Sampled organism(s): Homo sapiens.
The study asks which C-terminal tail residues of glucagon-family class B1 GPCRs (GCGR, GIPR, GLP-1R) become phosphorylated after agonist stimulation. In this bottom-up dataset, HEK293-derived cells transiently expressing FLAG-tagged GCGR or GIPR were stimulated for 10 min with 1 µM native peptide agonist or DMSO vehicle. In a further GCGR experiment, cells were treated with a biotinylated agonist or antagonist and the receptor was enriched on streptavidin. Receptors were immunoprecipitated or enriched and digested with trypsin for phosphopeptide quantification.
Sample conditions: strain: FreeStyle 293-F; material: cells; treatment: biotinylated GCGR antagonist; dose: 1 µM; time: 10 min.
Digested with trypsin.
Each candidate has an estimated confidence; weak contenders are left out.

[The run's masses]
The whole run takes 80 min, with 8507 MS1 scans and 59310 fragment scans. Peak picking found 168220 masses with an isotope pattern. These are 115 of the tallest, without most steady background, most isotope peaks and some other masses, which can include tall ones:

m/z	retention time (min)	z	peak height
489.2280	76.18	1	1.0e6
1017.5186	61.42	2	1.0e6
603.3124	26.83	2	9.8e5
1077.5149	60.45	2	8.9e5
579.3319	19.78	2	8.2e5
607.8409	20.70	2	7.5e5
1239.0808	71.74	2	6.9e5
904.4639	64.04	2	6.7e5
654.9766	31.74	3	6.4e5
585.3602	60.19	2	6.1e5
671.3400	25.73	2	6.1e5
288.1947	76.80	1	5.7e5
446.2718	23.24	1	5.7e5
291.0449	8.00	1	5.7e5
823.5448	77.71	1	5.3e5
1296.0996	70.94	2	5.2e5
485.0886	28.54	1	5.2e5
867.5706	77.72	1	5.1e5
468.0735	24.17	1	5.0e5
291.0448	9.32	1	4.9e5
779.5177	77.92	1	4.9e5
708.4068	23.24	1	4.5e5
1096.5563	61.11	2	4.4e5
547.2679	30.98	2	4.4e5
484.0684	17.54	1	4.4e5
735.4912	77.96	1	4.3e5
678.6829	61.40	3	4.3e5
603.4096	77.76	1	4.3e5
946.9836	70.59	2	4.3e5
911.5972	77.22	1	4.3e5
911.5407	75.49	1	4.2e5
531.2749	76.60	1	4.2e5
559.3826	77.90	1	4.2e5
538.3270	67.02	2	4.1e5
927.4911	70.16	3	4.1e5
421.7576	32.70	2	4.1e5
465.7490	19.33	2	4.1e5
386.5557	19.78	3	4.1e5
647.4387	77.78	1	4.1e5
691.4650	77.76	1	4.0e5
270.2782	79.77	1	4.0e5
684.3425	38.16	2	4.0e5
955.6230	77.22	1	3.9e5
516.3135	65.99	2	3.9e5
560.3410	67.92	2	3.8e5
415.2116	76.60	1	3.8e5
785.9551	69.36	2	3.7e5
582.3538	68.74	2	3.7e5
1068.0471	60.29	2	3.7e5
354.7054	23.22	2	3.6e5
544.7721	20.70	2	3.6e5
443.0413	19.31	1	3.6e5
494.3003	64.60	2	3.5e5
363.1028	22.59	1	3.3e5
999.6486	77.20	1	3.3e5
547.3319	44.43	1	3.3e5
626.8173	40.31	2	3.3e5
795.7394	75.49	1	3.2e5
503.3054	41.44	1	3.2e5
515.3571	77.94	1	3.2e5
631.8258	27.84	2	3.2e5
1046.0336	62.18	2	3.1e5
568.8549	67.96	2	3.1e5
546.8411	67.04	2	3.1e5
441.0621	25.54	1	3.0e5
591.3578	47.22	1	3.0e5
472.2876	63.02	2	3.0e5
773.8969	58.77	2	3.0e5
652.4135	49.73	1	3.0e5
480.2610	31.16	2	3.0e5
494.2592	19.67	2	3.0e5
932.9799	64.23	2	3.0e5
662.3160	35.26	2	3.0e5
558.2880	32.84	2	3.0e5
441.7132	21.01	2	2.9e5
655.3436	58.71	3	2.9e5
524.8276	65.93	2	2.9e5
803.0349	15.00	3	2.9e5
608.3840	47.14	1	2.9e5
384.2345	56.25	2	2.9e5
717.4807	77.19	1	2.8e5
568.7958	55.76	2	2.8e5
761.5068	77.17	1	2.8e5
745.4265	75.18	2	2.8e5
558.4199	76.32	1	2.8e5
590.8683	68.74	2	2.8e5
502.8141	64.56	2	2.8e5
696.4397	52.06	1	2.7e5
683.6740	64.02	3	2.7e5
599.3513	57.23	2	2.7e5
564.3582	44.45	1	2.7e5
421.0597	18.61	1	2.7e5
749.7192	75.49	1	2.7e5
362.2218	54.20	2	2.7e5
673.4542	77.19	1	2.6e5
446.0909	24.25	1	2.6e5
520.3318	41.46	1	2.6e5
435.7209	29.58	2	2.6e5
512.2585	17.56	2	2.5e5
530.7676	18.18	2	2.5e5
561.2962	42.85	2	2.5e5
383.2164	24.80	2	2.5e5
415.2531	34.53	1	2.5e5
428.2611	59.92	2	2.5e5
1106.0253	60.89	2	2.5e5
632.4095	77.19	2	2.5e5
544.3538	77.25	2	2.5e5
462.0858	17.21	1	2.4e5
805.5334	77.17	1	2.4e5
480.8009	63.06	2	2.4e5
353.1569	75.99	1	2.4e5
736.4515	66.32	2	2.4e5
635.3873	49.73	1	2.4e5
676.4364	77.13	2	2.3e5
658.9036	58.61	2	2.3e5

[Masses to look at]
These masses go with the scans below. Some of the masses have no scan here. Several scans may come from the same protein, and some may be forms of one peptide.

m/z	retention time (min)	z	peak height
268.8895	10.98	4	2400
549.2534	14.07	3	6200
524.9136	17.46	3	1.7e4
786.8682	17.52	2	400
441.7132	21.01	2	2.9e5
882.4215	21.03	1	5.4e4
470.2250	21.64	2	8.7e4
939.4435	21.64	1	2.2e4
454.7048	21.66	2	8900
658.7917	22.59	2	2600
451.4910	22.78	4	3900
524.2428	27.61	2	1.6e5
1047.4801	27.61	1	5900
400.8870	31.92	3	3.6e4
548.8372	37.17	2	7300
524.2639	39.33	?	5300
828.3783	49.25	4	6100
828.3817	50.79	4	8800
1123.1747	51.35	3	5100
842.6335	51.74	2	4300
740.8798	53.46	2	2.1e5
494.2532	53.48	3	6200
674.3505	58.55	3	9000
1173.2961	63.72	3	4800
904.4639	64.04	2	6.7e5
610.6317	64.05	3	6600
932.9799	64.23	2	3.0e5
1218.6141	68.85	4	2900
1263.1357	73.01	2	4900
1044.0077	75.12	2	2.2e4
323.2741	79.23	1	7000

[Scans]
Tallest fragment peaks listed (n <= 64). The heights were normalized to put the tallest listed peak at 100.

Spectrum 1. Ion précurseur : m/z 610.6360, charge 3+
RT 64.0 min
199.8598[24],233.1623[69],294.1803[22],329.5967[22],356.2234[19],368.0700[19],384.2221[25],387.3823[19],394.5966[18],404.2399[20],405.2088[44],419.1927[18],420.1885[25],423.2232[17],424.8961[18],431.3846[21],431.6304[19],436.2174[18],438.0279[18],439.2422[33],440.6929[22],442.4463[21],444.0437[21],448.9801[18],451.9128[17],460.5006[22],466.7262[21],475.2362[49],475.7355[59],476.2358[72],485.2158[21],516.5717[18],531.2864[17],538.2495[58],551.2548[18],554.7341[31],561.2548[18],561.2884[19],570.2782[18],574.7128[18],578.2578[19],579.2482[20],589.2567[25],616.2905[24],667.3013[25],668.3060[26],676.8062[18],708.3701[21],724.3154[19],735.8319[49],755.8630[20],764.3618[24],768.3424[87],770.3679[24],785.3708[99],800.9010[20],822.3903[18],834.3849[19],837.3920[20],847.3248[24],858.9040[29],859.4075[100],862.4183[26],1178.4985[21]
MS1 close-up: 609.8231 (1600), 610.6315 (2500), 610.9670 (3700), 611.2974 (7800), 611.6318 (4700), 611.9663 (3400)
Fragment annotation: [(233.16, "a2"), (294.18, "y2"), (384.22, "internal VGNL"), (405.21, "y3-H2O"), (423.22, "y3"), (531.29, "b5"), (538.25, "y4"), (735.83, "y13 2+"), (768.34, "y6"), (785.37, "y14 2+"), (858.90, "y15 2+")]
Candidate: LFVGNLPADITEDEFK plus a sodium ion in place of a proton (+21.982 Da), site not determined, probability 90%
From: Splicing factor, proline- and glutamine-rich (SFPQ, P23246)

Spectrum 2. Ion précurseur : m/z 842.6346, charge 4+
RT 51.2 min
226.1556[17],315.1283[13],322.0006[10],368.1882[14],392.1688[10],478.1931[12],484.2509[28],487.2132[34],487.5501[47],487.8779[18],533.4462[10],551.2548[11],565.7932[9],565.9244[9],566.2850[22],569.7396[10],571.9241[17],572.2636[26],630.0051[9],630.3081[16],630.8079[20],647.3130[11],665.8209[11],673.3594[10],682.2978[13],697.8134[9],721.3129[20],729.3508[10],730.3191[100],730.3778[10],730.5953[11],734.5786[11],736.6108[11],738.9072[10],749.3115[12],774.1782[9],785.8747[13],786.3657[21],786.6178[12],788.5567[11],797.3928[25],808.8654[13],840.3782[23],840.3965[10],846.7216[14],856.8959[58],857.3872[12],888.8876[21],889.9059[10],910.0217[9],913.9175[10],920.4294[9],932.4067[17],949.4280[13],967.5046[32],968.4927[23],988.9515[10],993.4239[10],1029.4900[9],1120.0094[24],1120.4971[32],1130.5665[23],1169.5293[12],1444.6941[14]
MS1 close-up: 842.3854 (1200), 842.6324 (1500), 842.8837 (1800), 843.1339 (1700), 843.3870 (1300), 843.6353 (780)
Fragment annotation: none
Candidate: not identified

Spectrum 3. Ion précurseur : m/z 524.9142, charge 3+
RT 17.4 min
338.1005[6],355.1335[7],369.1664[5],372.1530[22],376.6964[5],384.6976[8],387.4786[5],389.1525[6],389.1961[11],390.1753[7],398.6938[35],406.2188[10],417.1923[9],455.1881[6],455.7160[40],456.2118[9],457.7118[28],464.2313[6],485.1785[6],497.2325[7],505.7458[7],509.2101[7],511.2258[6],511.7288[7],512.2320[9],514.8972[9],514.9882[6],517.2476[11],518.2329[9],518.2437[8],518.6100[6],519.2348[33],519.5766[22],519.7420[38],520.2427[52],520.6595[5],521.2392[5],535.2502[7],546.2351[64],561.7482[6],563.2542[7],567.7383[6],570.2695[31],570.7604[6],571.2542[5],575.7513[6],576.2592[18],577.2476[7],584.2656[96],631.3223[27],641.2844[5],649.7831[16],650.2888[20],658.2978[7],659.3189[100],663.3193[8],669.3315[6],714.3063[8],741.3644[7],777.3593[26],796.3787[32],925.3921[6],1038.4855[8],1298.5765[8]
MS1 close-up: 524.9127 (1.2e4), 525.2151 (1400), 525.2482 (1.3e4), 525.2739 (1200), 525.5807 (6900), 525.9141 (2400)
Fragment annotation: [(372.15, "internal NQE"), (389.15, "internal QEM"), (389.20, "a3"), (390.18, "b6-NH3 2+"), (398.69, "b6 2+"), (406.22, "y3"), (417.19, "b3"), (455.72, "b7 2+"), (457.71, "y7 2+"), (505.75, "y8-NH3 2+"), (509.21, "internal HNQE"), (511.23, "b8-NH3 2+"), (511.73, "b8-NH3 2+ iso1"), (512.23, "b8-NH3 2+ iso2"), (517.25, "y4-H2O"), (518.23, "y4-NH3"), (518.24, "a4"), (519.23, "precursor-NH3 3+"), (519.74, "b8 2+"), (535.25, "y4"), (546.24, "b4"), (570.27, "y9-NH3 2+"), (575.75, "b9-NH3 2+"), (584.27, "b9 2+"), (631.32, "a5"), (649.78, "b10 2+"), (650.29, "b10 2+ iso1"), (659.32, "b5"), (663.32, "y5"), (777.36, "y6"), (796.38, "b6"), (1038.49, "b8"), (1298.58, "b10")]
Candidate: RMEELHNQEMQK, probability 99%
From: Splicing factor, proline- and glutamine-rich (SFPQ, P23246)

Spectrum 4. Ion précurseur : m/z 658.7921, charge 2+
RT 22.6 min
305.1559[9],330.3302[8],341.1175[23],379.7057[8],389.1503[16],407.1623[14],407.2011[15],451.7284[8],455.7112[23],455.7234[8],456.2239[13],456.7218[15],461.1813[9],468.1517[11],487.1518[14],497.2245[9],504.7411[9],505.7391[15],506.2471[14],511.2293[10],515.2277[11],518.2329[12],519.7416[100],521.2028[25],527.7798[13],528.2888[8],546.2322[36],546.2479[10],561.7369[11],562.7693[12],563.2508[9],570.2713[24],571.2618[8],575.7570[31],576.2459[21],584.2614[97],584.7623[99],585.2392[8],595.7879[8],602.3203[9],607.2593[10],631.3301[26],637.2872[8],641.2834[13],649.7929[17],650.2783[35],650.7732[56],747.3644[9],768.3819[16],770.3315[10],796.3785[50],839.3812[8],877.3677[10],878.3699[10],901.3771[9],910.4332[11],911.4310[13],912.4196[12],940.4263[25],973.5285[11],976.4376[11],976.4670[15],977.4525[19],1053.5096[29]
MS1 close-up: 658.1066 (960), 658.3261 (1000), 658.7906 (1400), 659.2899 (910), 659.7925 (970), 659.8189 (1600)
Relative to scan 3, the neutral mass is about 256.15 Da lighter. Shared peaks include that scan's b4, b6, b7 2+, b8 2+ and b9 2+. Moved by the same mass: scan 3's y5 to 407.16 (y3 here), y6 to 521.20 (y4 here).
Fragment annotation: [(389.15, "y3-H2O"), (407.16, "y3"), (455.71, "b7 2+"), (511.23, "b8-NH3 2+"), (515.23, "y8 2+"), (519.74, "b8 2+"), (521.20, "y4"), (546.23, "b4"), (575.76, "b9-NH3 2+"), (584.26, "b9 2+"), (584.76, "b9 2+ iso1"), (649.79, "precursor-H2O 2+"), (650.28, "precursor-NH3 2+"), (768.38, "a6"), (796.38, "b6"), (910.43, "b7")]
Candidate: RMEELHNQEM, probability 98%
From: Splicing factor, proline- and glutamine-rich (SFPQ, P23246)

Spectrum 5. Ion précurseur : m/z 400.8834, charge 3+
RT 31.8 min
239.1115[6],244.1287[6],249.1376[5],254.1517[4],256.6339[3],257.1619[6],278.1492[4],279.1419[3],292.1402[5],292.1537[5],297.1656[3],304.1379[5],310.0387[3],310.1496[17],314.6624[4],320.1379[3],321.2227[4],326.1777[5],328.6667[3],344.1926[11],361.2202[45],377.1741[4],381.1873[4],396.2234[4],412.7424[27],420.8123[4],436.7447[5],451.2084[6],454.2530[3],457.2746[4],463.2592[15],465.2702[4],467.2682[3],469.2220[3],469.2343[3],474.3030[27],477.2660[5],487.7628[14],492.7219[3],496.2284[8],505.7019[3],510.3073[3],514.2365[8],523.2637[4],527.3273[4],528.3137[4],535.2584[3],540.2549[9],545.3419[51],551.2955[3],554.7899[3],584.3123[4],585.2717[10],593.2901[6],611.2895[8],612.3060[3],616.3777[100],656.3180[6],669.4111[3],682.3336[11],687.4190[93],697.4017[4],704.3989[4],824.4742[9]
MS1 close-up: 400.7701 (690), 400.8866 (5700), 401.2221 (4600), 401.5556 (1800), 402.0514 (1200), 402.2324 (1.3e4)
Fragment annotation: [(257.16, "y2-NH3"), (292.14, "internal ATH-H2O"), (310.15, "internal ATH"), (328.67, "b6 2+"), (344.19, "y3-NH3"), (361.22, "y3"), (381.19, "internal ATHA"), (412.74, "y8 2+"), (454.25, "y9-H2O 2+"), (457.27, "y4-NH3"), (463.26, "y9 2+"), (474.30, "y4"), (496.23, "b4-H2O"), (514.24, "b4"), (527.33, "y5-H2O"), (528.31, "y5-NH3"), (545.34, "y5"), (585.27, "b5"), (616.38, "y6"), (656.32, "b6"), (669.41, "y7-H2O"), (687.42, "y7"), (824.47, "y8")]
Candidate: (+57.02)-FATHAAALSVR, probability 35%
From: Splicing factor, proline- and glutamine-rich (SFPQ, P23246), if the peptide is right

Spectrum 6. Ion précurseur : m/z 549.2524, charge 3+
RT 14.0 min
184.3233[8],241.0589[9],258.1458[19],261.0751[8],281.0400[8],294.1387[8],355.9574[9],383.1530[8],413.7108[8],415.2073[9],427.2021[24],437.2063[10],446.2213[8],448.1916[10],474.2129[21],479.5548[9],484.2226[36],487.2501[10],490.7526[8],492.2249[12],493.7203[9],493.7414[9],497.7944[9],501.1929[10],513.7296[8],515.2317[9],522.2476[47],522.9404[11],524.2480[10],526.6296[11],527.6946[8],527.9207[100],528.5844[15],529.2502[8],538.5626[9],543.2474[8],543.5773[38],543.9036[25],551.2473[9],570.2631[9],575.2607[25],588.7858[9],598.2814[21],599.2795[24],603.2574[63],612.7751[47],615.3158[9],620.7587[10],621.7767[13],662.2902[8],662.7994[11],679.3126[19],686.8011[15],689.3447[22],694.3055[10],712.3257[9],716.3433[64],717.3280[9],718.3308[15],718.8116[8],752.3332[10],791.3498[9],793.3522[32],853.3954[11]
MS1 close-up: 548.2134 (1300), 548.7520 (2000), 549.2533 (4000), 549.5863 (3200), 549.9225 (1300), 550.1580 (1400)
Fragment annotation: [(258.15, "y2-NH3"), (427.20, "b6 2+"), (446.22, "a3"), (474.21, "b3"), (484.22, "b7 2+"), (487.25, "y4-CH4SO"), (513.73, "y8-NH3 2+"), (522.25, "y8 2+"), (527.92, "precursor-CH4SO 3+"), (543.25, "precursor-H2O 3+"), (543.58, "precursor-NH3 3+"), (551.25, "y4"), (575.26, "a4"), (603.26, "b4"), (612.78, "b9 2+"), (662.29, "y5-NH3"), (679.31, "y5"), (716.34, "b5"), (793.35, "y6"), (853.40, "b6")]
Candidate: (+57.02)-RMEELHNQEM(+15.99)QK, probability 60% / RME(+57.02)ELHNQEM(+15.99)QK, probability 5%
The doubt is over which residue is modified.
From: Splicing factor, proline- and glutamine-rich (SFPQ, P23246), if the peptide is right

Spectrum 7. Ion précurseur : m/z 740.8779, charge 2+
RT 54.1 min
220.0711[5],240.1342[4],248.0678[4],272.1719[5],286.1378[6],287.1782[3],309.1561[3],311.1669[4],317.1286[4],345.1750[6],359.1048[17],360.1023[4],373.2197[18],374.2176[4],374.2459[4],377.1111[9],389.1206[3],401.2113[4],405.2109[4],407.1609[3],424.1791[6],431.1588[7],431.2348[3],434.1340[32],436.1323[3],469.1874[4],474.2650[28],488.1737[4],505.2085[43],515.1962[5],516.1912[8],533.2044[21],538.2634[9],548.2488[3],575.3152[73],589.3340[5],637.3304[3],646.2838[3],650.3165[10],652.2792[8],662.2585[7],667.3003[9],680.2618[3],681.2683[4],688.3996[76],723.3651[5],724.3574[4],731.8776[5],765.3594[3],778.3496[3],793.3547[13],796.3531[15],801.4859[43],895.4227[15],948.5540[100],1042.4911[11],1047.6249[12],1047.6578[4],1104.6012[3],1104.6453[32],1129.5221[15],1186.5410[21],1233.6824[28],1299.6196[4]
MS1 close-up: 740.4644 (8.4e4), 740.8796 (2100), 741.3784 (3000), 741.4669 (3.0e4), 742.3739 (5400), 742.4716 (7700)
Fragment annotation: [(220.07, "a2"), (248.07, "b2"), (272.17, "y2"), (286.14, "internal EGV"), (359.10, "b3-H2O"), (373.22, "y3"), (374.25, "internal FLL"), (377.11, "b3"), (434.13, "b4"), (474.27, "y4"), (505.21, "a5"), (515.20, "b5-H2O"), (533.20, "b5"), (575.32, "y5"), (652.28, "a6"), (662.26, "b6-H2O"), (680.26, "b6"), (688.40, "y6"), (731.88, "precursor-H2O 2+"), (765.36, "a7"), (793.35, "b7"), (801.49, "y7"), (948.55, "y8"), (1047.62, "y9"), (1104.65, "y10"), (1233.68, "y11")]
Candidate: C(+57.02)SEGVFLLTTTPR, probability 99%
From: Splicing factor, proline- and glutamine-rich (SFPQ, P23246)

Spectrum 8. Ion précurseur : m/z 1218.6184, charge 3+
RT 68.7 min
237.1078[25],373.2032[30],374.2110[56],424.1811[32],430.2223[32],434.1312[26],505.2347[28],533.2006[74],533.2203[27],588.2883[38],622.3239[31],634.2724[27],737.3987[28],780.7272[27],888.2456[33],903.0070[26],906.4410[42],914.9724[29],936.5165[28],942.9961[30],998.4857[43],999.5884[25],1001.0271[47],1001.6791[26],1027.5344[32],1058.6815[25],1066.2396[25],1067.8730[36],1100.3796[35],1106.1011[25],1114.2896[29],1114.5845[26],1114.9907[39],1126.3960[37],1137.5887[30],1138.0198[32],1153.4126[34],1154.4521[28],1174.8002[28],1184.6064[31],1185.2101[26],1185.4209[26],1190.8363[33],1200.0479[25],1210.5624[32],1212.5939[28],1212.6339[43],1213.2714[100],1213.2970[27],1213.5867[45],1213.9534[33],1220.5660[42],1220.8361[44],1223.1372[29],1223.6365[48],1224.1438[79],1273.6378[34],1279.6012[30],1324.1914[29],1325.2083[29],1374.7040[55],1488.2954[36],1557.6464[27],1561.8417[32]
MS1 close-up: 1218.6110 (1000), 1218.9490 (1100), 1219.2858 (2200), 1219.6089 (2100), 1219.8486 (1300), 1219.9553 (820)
Fragment annotation: [(373.20, "y3"), (434.13, "b4"), (533.20, "b5"), (906.44, "b8"), (998.49, "y17 2+"), (1212.59, "precursor-H2O 3+"), (1223.14, "y21 2+"), (1223.64, "y21 2+ iso1"), (1224.14, "y21 2+ iso2"), (1273.64, "y22 2+"), (1324.19, "y23 2+"), (1374.70, "y24 2+")]
Candidate: C(+57.02)SEGVFLLTTTPRPVIVEPLEQLDD(+57.02)EDGLPEK, probability 5% / C(+57.02)SEGVFLLTTTPRPVIVEPLEQLDDED(+57.02)GLPEK, probability 5% / C(+57.02)SEGVFLLTTTPRPVIVEPLEQLD(+57.02)DEDGLPEK, probability 5% / C(+57.02)SEGVFLLTTTPRPVIVEPLEQLDDE(+57.02)DGLPEK, probability 5%
The doubt is over which residue is modified.
From: Splicing factor, proline- and glutamine-rich (SFPQ, P23246), if the peptide is right

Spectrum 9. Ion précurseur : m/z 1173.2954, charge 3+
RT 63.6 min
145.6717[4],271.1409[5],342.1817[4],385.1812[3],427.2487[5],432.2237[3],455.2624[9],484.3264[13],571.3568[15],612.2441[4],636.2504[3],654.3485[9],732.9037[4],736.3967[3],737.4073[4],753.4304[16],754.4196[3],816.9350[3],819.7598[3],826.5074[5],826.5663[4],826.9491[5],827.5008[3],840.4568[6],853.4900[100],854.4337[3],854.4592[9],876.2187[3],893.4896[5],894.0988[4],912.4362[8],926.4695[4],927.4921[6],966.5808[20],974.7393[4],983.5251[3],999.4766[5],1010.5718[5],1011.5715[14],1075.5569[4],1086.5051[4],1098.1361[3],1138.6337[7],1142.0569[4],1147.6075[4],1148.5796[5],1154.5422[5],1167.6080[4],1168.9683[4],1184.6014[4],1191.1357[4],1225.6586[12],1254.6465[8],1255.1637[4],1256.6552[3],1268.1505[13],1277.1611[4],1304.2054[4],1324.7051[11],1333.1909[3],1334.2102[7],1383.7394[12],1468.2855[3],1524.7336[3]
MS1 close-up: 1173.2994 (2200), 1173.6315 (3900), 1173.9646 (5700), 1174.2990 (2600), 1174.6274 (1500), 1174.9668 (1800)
Fragment annotation: [(271.14, "b3"), (342.18, "b4"), (427.25, "y8 2+"), (455.26, "b5"), (484.33, "y4"), (571.36, "y5"), (654.35, "b7"), (736.40, "b8-NH3"), (753.43, "b8"), (816.94, "y16-H2O 2+"), (840.46, "b9"), (853.49, "y8"), (854.46, "y17 2+"), (893.49, "b10-H2O"), (926.47, "y19 2+"), (966.58, "y9"), (1010.57, "b11"), (1138.63, "b12"), (1167.61, "precursor-NH3 3+"), (1225.66, "b13"), (1254.65, "y26 2+"), (1304.21, "y27 2+"), (1468.29, "y31 2+")]
Candidate: AQAALQAVSAVQSGSLALSGGPSNEGTVLPGQSPVLR, probability 90%
From: Polypyrimidine tract-binding protein 3 (PTBP3, O95758)

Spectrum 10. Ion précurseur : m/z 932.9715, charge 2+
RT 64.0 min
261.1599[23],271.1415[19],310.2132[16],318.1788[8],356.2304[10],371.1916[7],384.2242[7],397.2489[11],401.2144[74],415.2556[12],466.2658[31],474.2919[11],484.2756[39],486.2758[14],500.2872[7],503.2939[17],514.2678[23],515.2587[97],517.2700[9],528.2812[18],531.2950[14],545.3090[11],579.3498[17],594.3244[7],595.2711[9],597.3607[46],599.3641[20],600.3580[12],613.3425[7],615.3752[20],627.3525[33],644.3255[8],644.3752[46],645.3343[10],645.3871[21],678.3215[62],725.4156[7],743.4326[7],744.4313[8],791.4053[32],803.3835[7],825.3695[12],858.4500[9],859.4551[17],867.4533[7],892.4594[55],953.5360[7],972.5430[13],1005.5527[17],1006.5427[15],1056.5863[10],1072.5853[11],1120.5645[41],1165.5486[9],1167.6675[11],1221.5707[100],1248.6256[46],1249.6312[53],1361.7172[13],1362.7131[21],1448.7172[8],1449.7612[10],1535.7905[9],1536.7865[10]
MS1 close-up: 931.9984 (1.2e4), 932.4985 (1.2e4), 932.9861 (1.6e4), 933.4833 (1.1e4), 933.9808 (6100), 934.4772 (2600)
Fragment annotation: [(261.16, "b2"), (514.27, "b5-NH3"), (531.30, "b5"), (595.27, "y4"), (627.35, "b6-NH3"), (644.38, "b6"), (825.37, "y6"), (1221.57, "y10"), (1448.72, "y12")]
Candidate: LFVGNLPADITED(+57.02)EFK, probability 20% / LFVGNLPADITEDE(+57.02)FK, probability 15%
The doubt is over which residue is modified.
From: Splicing factor, proline- and glutamine-rich (SFPQ, P23246), if the peptide is right

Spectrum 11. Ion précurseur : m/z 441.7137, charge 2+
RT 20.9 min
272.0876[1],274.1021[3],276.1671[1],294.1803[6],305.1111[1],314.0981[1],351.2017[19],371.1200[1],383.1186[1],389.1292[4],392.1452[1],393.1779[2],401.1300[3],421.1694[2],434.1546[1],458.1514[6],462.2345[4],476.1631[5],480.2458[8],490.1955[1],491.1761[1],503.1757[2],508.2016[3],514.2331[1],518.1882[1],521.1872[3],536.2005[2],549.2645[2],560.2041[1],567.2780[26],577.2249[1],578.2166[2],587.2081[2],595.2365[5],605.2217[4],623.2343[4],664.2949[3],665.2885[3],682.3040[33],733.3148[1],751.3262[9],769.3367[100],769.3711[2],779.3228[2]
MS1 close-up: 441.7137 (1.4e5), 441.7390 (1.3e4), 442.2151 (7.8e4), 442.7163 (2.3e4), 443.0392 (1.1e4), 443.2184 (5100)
Fragment annotation: [(274.10, "internal SEG"), (294.18, "y2"), (351.20, "y3"), (389.13, "internal DSEG"), (421.17, "internal SEGF"), (462.23, "y4-H2O"), (480.25, "y4"), (549.26, "y5-H2O"), (567.28, "y5"), (664.29, "y6-H2O"), (682.30, "y6"), (751.33, "y7-H2O"), (769.34, "y7")]
Candidate: ISDSEGFK, probability 99%
From: Splicing factor, proline- and glutamine-rich (SFPQ, P23246)

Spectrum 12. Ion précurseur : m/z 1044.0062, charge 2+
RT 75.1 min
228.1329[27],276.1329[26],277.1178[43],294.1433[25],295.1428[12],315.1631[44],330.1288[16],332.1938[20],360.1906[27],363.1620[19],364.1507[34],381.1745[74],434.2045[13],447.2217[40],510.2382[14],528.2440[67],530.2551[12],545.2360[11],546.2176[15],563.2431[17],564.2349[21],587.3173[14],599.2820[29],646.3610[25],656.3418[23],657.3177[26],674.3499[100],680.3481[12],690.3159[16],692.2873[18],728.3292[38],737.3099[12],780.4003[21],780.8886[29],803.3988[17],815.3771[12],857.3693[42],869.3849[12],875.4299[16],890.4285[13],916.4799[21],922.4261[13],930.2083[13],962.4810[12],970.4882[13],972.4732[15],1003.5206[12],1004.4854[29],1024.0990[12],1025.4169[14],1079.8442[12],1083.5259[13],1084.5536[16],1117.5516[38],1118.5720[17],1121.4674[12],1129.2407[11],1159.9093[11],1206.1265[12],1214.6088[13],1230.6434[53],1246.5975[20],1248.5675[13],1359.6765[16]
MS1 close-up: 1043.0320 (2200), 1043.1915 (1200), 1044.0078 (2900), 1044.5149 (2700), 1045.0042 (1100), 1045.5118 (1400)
Fragment annotation: [(228.13, "b2"), (276.13, "y2-H2O"), (277.12, "y2-NH3"), (294.14, "y2"), (315.16, "b3"), (330.13, "internal EEA"), (360.19, "internal PYV"), (363.16, "y3-H2O"), (364.15, "y3-NH3"), (381.17, "y3"), (434.20, "internal AFSQ"), (447.22, "internal SPYV"), (510.24, "y4-H2O"), (528.24, "y4"), (599.28, "y5"), (656.34, "b6-H2O"), (657.32, "b6-NH3"), (674.35, "b6"), (728.33, "y6"), (857.37, "y7"), (875.43, "b8"), (1004.49, "b9"), (1083.53, "y9"), (1117.55, "b10"), (1230.64, "b11"), (1359.68, "b12")]
Candidate: NLSPYVSNELLEEAFSQF, probability 99%
From: Splicing factor, proline- and glutamine-rich (SFPQ, P23246)

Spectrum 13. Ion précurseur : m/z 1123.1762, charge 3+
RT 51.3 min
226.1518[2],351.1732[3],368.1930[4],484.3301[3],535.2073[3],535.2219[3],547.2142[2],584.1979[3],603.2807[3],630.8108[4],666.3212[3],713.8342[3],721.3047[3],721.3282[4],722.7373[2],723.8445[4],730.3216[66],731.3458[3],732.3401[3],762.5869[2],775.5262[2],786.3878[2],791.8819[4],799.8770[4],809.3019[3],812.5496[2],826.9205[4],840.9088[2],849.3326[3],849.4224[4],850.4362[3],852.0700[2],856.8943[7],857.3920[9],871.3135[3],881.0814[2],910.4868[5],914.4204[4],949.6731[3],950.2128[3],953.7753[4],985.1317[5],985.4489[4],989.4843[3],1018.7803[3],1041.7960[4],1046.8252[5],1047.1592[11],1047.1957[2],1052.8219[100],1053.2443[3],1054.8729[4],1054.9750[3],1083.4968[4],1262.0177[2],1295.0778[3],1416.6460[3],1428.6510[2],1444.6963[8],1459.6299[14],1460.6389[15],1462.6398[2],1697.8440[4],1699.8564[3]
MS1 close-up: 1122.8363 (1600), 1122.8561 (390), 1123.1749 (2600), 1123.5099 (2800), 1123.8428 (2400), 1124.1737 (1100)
Fragment annotation: [(910.49, "b10"), (1054.98, "y21 2+"), (1444.70, "b15"), (1697.84, "b18")]
Candidate: (+57.02)-FPPLGGGGGIGYEANPGVPPATM(+15.99)SGSMMGSDMVR, probability 15% / (+57.02)-FPPLGGGGGIGYEANPGVPPATMSGSMM(+15.99)GSDMVR, probability 10% / (+57.02)-FPPLGGGGGIGYEANPGVPPATMSGSM(+15.99)MGSDMVR, probability 10% / (+57.02)-FPPLGGGGGIGYEANPGVPPATMSGSMMGSDM(+15.99)VR, probability 5%
The doubt is over which residue is modified.
From: a variant or close relative of Splicing factor, proline- and glutamine-rich (SFPQ, P23246), if the peptide is right

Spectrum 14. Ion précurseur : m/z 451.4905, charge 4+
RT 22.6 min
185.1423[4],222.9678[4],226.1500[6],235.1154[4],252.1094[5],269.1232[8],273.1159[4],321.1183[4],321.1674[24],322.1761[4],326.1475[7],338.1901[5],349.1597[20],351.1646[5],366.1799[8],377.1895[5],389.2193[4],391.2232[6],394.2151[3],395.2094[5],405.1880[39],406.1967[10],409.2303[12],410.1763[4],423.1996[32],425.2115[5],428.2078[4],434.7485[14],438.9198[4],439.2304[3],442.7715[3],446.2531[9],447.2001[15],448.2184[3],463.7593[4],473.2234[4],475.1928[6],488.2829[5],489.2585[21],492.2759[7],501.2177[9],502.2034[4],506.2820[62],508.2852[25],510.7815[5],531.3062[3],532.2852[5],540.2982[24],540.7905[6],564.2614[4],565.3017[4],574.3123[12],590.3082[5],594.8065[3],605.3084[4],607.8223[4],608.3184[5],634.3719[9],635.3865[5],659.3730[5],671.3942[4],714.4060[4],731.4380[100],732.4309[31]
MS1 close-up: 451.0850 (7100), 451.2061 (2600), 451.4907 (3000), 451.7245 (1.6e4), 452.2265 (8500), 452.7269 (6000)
Fragment annotation: [(252.11, "internal GGH"), (269.12, "b4"), (349.16, "internal PGGH"), (366.18, "b5"), (391.22, "y3-H2O"), (394.22, "y11 3+"), (405.19, "b6-H2O"), (409.23, "y3"), (423.20, "b6"), (434.75, "y7 2+"), (489.26, "y4-NH3"), (506.28, "y4"), (540.30, "y10 2+"), (574.31, "internal PGGHPK"), (605.31, "b8-H2O"), (634.37, "y5"), (714.41, "y6-NH3"), (731.44, "y6")]
Candidate: PGGGPGLSTPGGHPKPPHR, probability 99%
From: Splicing factor, proline- and glutamine-rich (SFPQ, P23246)

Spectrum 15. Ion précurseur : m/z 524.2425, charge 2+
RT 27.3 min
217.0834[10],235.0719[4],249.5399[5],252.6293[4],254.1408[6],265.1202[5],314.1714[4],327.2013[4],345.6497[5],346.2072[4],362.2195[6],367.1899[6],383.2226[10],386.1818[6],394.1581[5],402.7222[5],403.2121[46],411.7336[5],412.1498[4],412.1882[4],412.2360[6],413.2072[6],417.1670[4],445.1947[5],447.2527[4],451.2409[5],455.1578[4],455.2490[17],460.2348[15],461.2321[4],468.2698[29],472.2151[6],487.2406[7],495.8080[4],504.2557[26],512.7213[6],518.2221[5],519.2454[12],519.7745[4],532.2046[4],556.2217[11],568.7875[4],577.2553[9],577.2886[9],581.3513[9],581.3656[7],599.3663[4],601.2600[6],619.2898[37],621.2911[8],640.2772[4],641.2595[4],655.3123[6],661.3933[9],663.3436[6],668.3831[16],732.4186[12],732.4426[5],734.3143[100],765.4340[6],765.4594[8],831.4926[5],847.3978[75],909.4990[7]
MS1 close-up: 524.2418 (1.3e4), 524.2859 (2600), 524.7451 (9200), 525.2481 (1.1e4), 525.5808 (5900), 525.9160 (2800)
Fragment annotation: [(217.08, "internal DT"), (314.17, "b3"), (386.18, "y3-NH3"), (403.21, "y3"), (445.19, "internal LDDT"), (504.26, "y4"), (619.29, "y5"), (734.31, "y6"), (847.40, "y7")]
Candidate: AELDDTPMR, probability 99%
From: Splicing factor, proline- and glutamine-rich (SFPQ, P23246)

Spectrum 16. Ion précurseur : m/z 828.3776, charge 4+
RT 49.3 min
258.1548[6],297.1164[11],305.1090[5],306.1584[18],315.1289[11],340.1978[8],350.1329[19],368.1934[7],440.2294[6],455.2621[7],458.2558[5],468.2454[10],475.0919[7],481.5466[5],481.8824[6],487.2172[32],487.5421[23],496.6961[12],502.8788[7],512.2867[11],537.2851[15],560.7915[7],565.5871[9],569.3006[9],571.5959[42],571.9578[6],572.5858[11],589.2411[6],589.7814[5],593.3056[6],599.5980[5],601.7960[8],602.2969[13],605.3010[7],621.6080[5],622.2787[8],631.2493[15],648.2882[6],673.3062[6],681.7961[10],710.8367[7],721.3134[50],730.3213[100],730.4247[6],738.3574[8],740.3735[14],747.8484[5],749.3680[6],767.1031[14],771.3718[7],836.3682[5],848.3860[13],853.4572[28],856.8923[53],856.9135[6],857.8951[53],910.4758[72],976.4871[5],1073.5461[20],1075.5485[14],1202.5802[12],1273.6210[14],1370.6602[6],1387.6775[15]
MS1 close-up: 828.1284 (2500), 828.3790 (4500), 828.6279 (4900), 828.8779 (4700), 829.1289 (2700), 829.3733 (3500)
Fragment annotation: [(315.13, "internal EAN"), (350.13, "internal GYE"), (368.19, "internal NPGV"), (455.26, "b4"), (512.29, "b5"), (569.30, "b6"), (740.37, "b9"), (853.46, "b10"), (910.48, "b11"), (1073.55, "b12"), (1202.58, "b13"), (1273.62, "b14"), (1370.66, "b15-NH3"), (1387.68, "b15")]
Candidate: FPPLGGGGGIGYEANPGVPPATMSGSM(+15.99)MGSDMVR, probability 25% / FPPLGGGGGIGYEANPGVPPATMSGSMM(+15.99)GSDMVR, probability 25% / FPPLGGGGGIGYEANPGVPPATM(+15.99)SGSMMGSDMVR, probability 20% / FPPLGGGGGIGYEANPGVPPATMSGSMMGSDM(+15.99)VR, probability 15%
The doubt is over which residue is modified.
From: a variant or close relative of Splicing factor, proline- and glutamine-rich (SFPQ, P23246)

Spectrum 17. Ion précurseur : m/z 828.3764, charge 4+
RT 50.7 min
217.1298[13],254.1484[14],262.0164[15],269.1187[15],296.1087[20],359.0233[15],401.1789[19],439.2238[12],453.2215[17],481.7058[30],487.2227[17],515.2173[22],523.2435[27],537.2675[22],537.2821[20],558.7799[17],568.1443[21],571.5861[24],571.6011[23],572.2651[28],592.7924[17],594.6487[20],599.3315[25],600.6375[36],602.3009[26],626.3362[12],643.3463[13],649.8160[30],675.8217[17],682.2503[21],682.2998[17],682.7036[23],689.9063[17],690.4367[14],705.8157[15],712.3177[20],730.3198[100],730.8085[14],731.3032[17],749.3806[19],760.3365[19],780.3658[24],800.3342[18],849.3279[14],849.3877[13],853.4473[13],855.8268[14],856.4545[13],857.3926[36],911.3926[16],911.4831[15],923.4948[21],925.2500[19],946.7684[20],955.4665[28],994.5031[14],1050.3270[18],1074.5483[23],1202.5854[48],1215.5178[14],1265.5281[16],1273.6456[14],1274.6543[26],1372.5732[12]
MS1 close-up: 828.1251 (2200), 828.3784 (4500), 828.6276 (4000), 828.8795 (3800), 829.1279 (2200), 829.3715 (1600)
Fragment annotation: [(217.13, "a2"), (515.22, "y9 2+"), (626.34, "b7"), (853.45, "b10"), (1202.59, "b13"), (1273.65, "b14")]
Candidate: FPPLGGGGGIGYEANPGVPPATMSGSM(+15.99)MGSDMVR, probability 25% / FPPLGGGGGIGYEANPGVPPATMSGSMM(+15.99)GSDMVR, probability 15% / FPPLGGGGGIGYEANPGVPPATMSGSMMGSDM(+15.99)VR, probability 10% / FPPLGGGGGIGYEANPGVPPATM(+15.99)SGSMMGSDMVR, probability 10%
The doubt is over which residue is modified.
From: a variant or close relative of Splicing factor, proline- and glutamine-rich (SFPQ, P23246), if the peptide is right

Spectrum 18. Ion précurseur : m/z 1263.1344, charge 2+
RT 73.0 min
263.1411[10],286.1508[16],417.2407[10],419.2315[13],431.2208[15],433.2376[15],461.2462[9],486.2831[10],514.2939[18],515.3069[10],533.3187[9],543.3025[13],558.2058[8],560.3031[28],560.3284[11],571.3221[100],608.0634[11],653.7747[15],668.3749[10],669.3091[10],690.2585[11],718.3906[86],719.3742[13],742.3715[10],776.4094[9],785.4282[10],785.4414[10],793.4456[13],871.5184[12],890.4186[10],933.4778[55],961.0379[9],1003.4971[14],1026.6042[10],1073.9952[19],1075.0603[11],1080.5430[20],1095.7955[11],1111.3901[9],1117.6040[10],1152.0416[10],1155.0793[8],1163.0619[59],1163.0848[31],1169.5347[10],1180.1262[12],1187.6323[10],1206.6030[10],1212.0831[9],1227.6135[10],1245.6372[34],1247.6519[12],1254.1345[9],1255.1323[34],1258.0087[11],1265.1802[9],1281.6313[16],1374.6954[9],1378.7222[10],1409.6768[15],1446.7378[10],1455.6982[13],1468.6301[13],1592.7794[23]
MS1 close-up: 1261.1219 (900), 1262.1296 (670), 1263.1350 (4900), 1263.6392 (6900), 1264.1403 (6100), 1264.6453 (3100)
Fragment annotation: [(263.14, "internal YV"), (286.15, "y2-H2O"), (417.24, "y3"), (461.25, "b4"), (514.29, "y4"), (560.30, "b5"), (571.32, "y5"), (718.39, "y6"), (890.42, "b8"), (933.48, "y8"), (1003.50, "b9"), (1080.54, "y9"), (1163.08, "y20 2+"), (1206.60, "y21 2+"), (1227.61, "b11-H2O"), (1245.64, "b11"), (1254.13, "precursor-H2O 2+"), (1374.70, "b12"), (1409.68, "y12"), (1592.78, "b14")]
Candidate: LSPYVSNELLEEAFSQFGPIER, probability 99%
From: Splicing factor, proline- and glutamine-rich (SFPQ, P23246)

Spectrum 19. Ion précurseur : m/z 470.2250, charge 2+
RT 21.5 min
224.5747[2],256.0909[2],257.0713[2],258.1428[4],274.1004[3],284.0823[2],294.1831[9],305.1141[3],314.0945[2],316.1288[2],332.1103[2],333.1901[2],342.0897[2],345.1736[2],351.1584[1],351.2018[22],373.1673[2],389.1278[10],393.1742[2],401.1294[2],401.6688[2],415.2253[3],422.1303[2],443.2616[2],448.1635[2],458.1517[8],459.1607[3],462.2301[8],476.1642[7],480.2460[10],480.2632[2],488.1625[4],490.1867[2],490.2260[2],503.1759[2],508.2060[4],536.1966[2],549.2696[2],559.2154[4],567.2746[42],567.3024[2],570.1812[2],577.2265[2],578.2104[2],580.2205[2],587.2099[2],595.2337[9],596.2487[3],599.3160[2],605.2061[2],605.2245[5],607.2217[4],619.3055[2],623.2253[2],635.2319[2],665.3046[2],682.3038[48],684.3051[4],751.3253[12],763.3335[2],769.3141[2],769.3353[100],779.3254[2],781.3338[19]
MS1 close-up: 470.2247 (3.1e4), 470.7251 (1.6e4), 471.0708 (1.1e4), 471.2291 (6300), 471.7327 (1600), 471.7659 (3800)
Against scan 11, the neutral mass is about 57.02 Da heavier. Recurring here: scan 11's y2, y3, y4, y5, y6 and y7.
Fragment annotation: [(256.09, "internal SEG-H2O"), (258.14, "b2"), (274.10, "internal SEG"), (294.18, "y2"), (332.11, "internal DSE"), (333.19, "y3-H2O"), (345.17, "a3"), (351.20, "y3"), (373.17, "b3"), (389.13, "internal DSEG"), (462.23, "y4-H2O"), (480.25, "y4"), (549.27, "y5-H2O"), (567.27, "y5"), (682.30, "y6"), (751.33, "y7-H2O"), (769.34, "y7")]
Candidate: (+57.02)-ISDSEGFK, probability 85%
From: Splicing factor, proline- and glutamine-rich (SFPQ, P23246)

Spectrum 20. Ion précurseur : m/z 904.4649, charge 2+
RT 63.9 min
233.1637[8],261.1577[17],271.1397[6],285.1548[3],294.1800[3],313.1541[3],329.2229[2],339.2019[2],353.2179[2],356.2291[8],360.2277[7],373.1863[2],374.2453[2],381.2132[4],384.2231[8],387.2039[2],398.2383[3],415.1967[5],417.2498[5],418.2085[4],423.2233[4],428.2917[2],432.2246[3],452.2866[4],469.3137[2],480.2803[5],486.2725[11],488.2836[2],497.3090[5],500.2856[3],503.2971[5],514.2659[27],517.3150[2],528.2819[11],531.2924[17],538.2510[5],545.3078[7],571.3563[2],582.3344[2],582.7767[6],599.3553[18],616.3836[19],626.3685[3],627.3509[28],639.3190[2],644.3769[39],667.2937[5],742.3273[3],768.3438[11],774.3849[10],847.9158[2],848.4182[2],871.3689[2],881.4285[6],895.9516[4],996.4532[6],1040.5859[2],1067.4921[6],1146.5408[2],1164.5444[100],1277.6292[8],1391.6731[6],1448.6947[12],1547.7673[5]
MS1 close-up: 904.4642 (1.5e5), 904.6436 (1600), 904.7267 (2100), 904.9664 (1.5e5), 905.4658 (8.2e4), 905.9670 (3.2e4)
Against scan 1, this peptide measures about 21.97 Da lighter. Recurring here: scan 1's b5, y2, y3, y4 and y6. Shifted by that mass, divided by the ion's charge: that scan's y14 2+ to 774.38, y15 2+ to 847.92.
Fragment annotation: [(233.16, "a2"), (261.16, "b2"), (271.14, "internal VGN"), (285.15, "internal GNL"), (294.18, "y2"), (360.23, "b3"), (384.22, "internal VGNL"), (417.25, "b4"), (418.21, "internal FVGN"), (423.22, "y3"), (503.30, "a5"), (514.27, "b5-NH3"), (531.29, "b5"), (538.25, "y4"), (582.78, "y10 2+"), (616.38, "a6"), (626.37, "b6-H2O"), (627.35, "b6-NH3"), (639.32, "y11 2+"), (644.38, "b6"), (667.29, "y5"), (768.34, "y6"), (774.38, "y14 2+"), (847.92, "y15 2+"), (848.42, "y15 2+ iso1"), (881.43, "y7"), (895.95, "precursor-NH3 2+"), (996.45, "y8"), (1040.59, "b10"), (1067.49, "y9"), (1146.54, "y10-H2O"), (1164.54, "y10"), (1277.63, "y11"), (1391.67, "y12"), (1448.69, "y13"), (1547.77, "y14")]
Candidate: LFVGNLPADITEDEFK, probability 99%
From: Splicing factor, proline- and glutamine-rich (SFPQ, P23246)

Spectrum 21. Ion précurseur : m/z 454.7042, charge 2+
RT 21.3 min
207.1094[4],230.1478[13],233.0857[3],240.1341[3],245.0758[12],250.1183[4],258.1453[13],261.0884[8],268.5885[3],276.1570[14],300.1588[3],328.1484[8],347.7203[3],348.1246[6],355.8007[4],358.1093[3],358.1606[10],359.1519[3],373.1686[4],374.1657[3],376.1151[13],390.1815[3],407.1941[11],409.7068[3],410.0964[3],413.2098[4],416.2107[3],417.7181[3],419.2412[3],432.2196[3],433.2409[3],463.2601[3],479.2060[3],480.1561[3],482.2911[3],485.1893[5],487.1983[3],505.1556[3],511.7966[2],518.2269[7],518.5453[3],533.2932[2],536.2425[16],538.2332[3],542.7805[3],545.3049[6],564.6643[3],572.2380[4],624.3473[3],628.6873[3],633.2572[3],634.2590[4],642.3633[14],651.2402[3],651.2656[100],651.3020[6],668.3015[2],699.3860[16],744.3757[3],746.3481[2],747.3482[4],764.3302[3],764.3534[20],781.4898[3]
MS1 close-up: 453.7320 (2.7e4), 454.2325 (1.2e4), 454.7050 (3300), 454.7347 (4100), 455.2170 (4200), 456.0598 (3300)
Fragment annotation: [(230.15, "a2"), (240.13, "b2-H2O"), (245.08, "internal DE"), (258.15, "b2"), (276.16, "y2"), (358.11, "internal DEM-H2O"), (358.16, "internal LDE"), (373.17, "b3"), (374.17, "y6-NH3 2+"), (376.12, "internal DEM"), (407.19, "y3"), (518.23, "y4-H2O"), (536.24, "y4"), (633.26, "b5"), (651.27, "y5"), (746.35, "y6-H2O"), (764.35, "y6")]
Candidate: (+57.02)-SLDEMEK, probability 80%
From: Splicing factor, proline- and glutamine-rich (SFPQ, P23246), if the peptide is right

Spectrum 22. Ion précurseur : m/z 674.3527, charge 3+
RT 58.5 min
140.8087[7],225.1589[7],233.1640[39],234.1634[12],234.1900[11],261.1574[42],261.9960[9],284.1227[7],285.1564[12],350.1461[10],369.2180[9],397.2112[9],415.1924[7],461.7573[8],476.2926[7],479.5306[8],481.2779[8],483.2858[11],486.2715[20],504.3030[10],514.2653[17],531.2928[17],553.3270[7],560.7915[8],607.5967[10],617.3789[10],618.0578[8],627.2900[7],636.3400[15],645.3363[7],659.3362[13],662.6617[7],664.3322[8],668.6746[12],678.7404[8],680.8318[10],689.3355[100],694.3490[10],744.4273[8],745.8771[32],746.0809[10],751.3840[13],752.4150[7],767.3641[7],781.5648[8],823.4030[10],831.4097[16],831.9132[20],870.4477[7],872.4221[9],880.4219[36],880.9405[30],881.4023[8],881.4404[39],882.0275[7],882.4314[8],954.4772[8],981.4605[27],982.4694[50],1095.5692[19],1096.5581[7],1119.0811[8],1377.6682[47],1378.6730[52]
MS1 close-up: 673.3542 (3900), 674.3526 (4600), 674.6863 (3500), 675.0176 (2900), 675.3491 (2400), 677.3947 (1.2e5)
Fragment annotation: [(233.16, "a2"), (261.16, "b2"), (284.12, "internal PAD"), (285.16, "internal GNL"), (397.21, "internal LPAD"), (514.27, "b5-NH3"), (531.29, "b5"), (636.34, "y4"), (668.67, "precursor-NH3 3+"), (680.83, "y11-NH3 2+"), (689.34, "y11 2+"), (745.88, "y12 2+"), (751.38, "y5"), (831.41, "y14 2+"), (831.91, "y14 2+ iso1"), (872.42, "y15-NH3 2+"), (880.42, "y6"), (880.94, "y15 2+"), (881.44, "y15 2+ iso1"), (954.48, "y16 2+"), (981.46, "y7"), (1377.67, "y11"), (1378.67, "y11 iso1")]
Candidate: LFVGNLPADITEDE(+57.02)FKR, probability 50% / LFVGNLPADITEDEFK(+57.02)R, probability 20%
The doubt is over which residue is modified.
From: Splicing factor, proline- and glutamine-rich (SFPQ, P23246), if the peptide is right

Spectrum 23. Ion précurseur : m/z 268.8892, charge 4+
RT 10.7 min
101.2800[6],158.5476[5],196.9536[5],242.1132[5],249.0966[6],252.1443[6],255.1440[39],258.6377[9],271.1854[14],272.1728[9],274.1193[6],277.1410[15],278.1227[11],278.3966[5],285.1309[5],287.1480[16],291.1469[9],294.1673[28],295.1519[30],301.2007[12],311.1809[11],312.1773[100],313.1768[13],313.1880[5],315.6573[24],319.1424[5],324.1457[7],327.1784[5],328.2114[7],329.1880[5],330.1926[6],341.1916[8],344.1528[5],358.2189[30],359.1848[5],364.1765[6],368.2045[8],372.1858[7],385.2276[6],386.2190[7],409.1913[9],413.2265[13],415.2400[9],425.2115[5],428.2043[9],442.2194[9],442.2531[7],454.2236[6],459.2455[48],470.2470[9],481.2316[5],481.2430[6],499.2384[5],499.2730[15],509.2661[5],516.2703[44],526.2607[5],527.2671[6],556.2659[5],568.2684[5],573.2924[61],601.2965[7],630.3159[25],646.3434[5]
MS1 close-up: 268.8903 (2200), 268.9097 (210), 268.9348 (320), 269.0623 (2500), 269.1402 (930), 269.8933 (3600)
Fragment annotation: [(255.14, "b2-NH3"), (258.64, "y4 2+"), (272.17, "b2"), (287.15, "y5 2+"), (294.17, "y2-H2O"), (295.15, "y2-NH3"), (301.20, "a3"), (311.18, "b3-H2O"), (312.18, "y2"), (315.66, "y6 2+"), (319.14, "internal GGGF"), (329.19, "b3"), (358.22, "a4"), (368.20, "b4-H2O"), (372.19, "b9-H2O 2+"), (386.22, "b4"), (442.22, "y3-NH3"), (459.25, "y3"), (499.24, "y4-NH3"), (516.27, "y4"), (556.27, "y5-NH3"), (573.29, "y5"), (630.32, "y6")]
Candidate: SR(+28.03)GGGGGGFHR, probability 85%
From: Splicing factor, proline- and glutamine-rich (SFPQ, P23246)

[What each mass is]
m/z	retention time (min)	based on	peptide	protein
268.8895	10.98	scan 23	SR(+28.03)GGGGGGFHR	SFPQ
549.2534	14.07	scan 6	(+57.02)-RMEELHNQEM(+15.99)QK (uncertain)	SFPQ, if the peptide is right
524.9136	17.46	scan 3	RMEELHNQEMQK	SFPQ
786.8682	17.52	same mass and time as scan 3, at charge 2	RMEELHNQEMQK	SFPQ
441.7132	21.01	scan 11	ISDSEGFK	SFPQ
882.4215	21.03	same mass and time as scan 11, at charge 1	ISDSEGFK	SFPQ
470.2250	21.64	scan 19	(+57.02)-ISDSEGFK	SFPQ
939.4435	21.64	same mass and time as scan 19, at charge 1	(+57.02)-ISDSEGFK	SFPQ
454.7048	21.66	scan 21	(+57.02)-SLDEMEK (uncertain)	SFPQ, if the peptide is right
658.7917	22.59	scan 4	RMEELHNQEM	SFPQ
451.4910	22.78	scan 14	PGGGPGLSTPGGHPKPPHR	SFPQ
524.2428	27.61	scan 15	AELDDTPMR	SFPQ
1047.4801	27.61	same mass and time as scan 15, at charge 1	AELDDTPMR	SFPQ
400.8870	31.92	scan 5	(+57.02)-FATHAAALSVR (only a guess)	SFPQ, if the peptide is right
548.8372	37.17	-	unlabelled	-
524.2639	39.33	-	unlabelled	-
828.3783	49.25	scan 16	FPPLGGGGGIGYEANPGVPPATMSGSM(+15.99)MGSDMVR (site uncertain)	a variant or close relative of SFPQ
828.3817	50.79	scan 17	FPPLGGGGGIGYEANPGVPPATMSGSM(+15.99)MGSDMVR (only a guess)	a variant or close relative of SFPQ, if the peptide is right
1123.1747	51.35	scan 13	(+57.02)-FPPLGGGGGIGYEANPGVPPATM(+15.99)SGSMMGSDMVR (only a guess)	a variant or close relative of SFPQ, if the peptide is right
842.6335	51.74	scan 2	unlabelled	-
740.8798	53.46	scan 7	C(+57.02)SEGVFLLTTTPR	SFPQ
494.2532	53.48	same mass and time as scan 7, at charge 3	C(+57.02)SEGVFLLTTTPR	SFPQ
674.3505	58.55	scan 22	LFVGNLPADITEDE(+57.02)FKR (only a guess)	SFPQ, if the peptide is right
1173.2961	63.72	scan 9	AQAALQAVSAVQSGSLALSGGPSNEGTVLPGQSPVLR	PTBP3
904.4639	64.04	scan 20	LFVGNLPADITEDEFK	SFPQ
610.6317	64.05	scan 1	LFVGNLPADITEDEFK with a sodium ion in place of a proton (+21.982 Da); the site is not settled	SFPQ
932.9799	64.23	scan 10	LFVGNLPADITED(+57.02)EFK (only a guess)	SFPQ, if the peptide is right
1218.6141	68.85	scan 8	C(+57.02)SEGVFLLTTTPRPVIVEPLEQLDD(+57.02)EDGLPEK (only a guess)	SFPQ, if the peptide is right
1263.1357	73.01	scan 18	LSPYVSNELLEEAFSQFGPIER	SFPQ
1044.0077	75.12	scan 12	NLSPYVSNELLEEAFSQF	SFPQ
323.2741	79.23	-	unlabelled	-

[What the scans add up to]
- Scans 1, 3, 4, 7, 11, 12, 14, 15, 16, 18, 19, 20 and 23: 11 peptides of Splicing factor, proline- and glutamine-rich (SFPQ, P23246) or of its close relatives. Scans 5, 6, 8, 10, 13, 17, 21 and 22 may belong here too.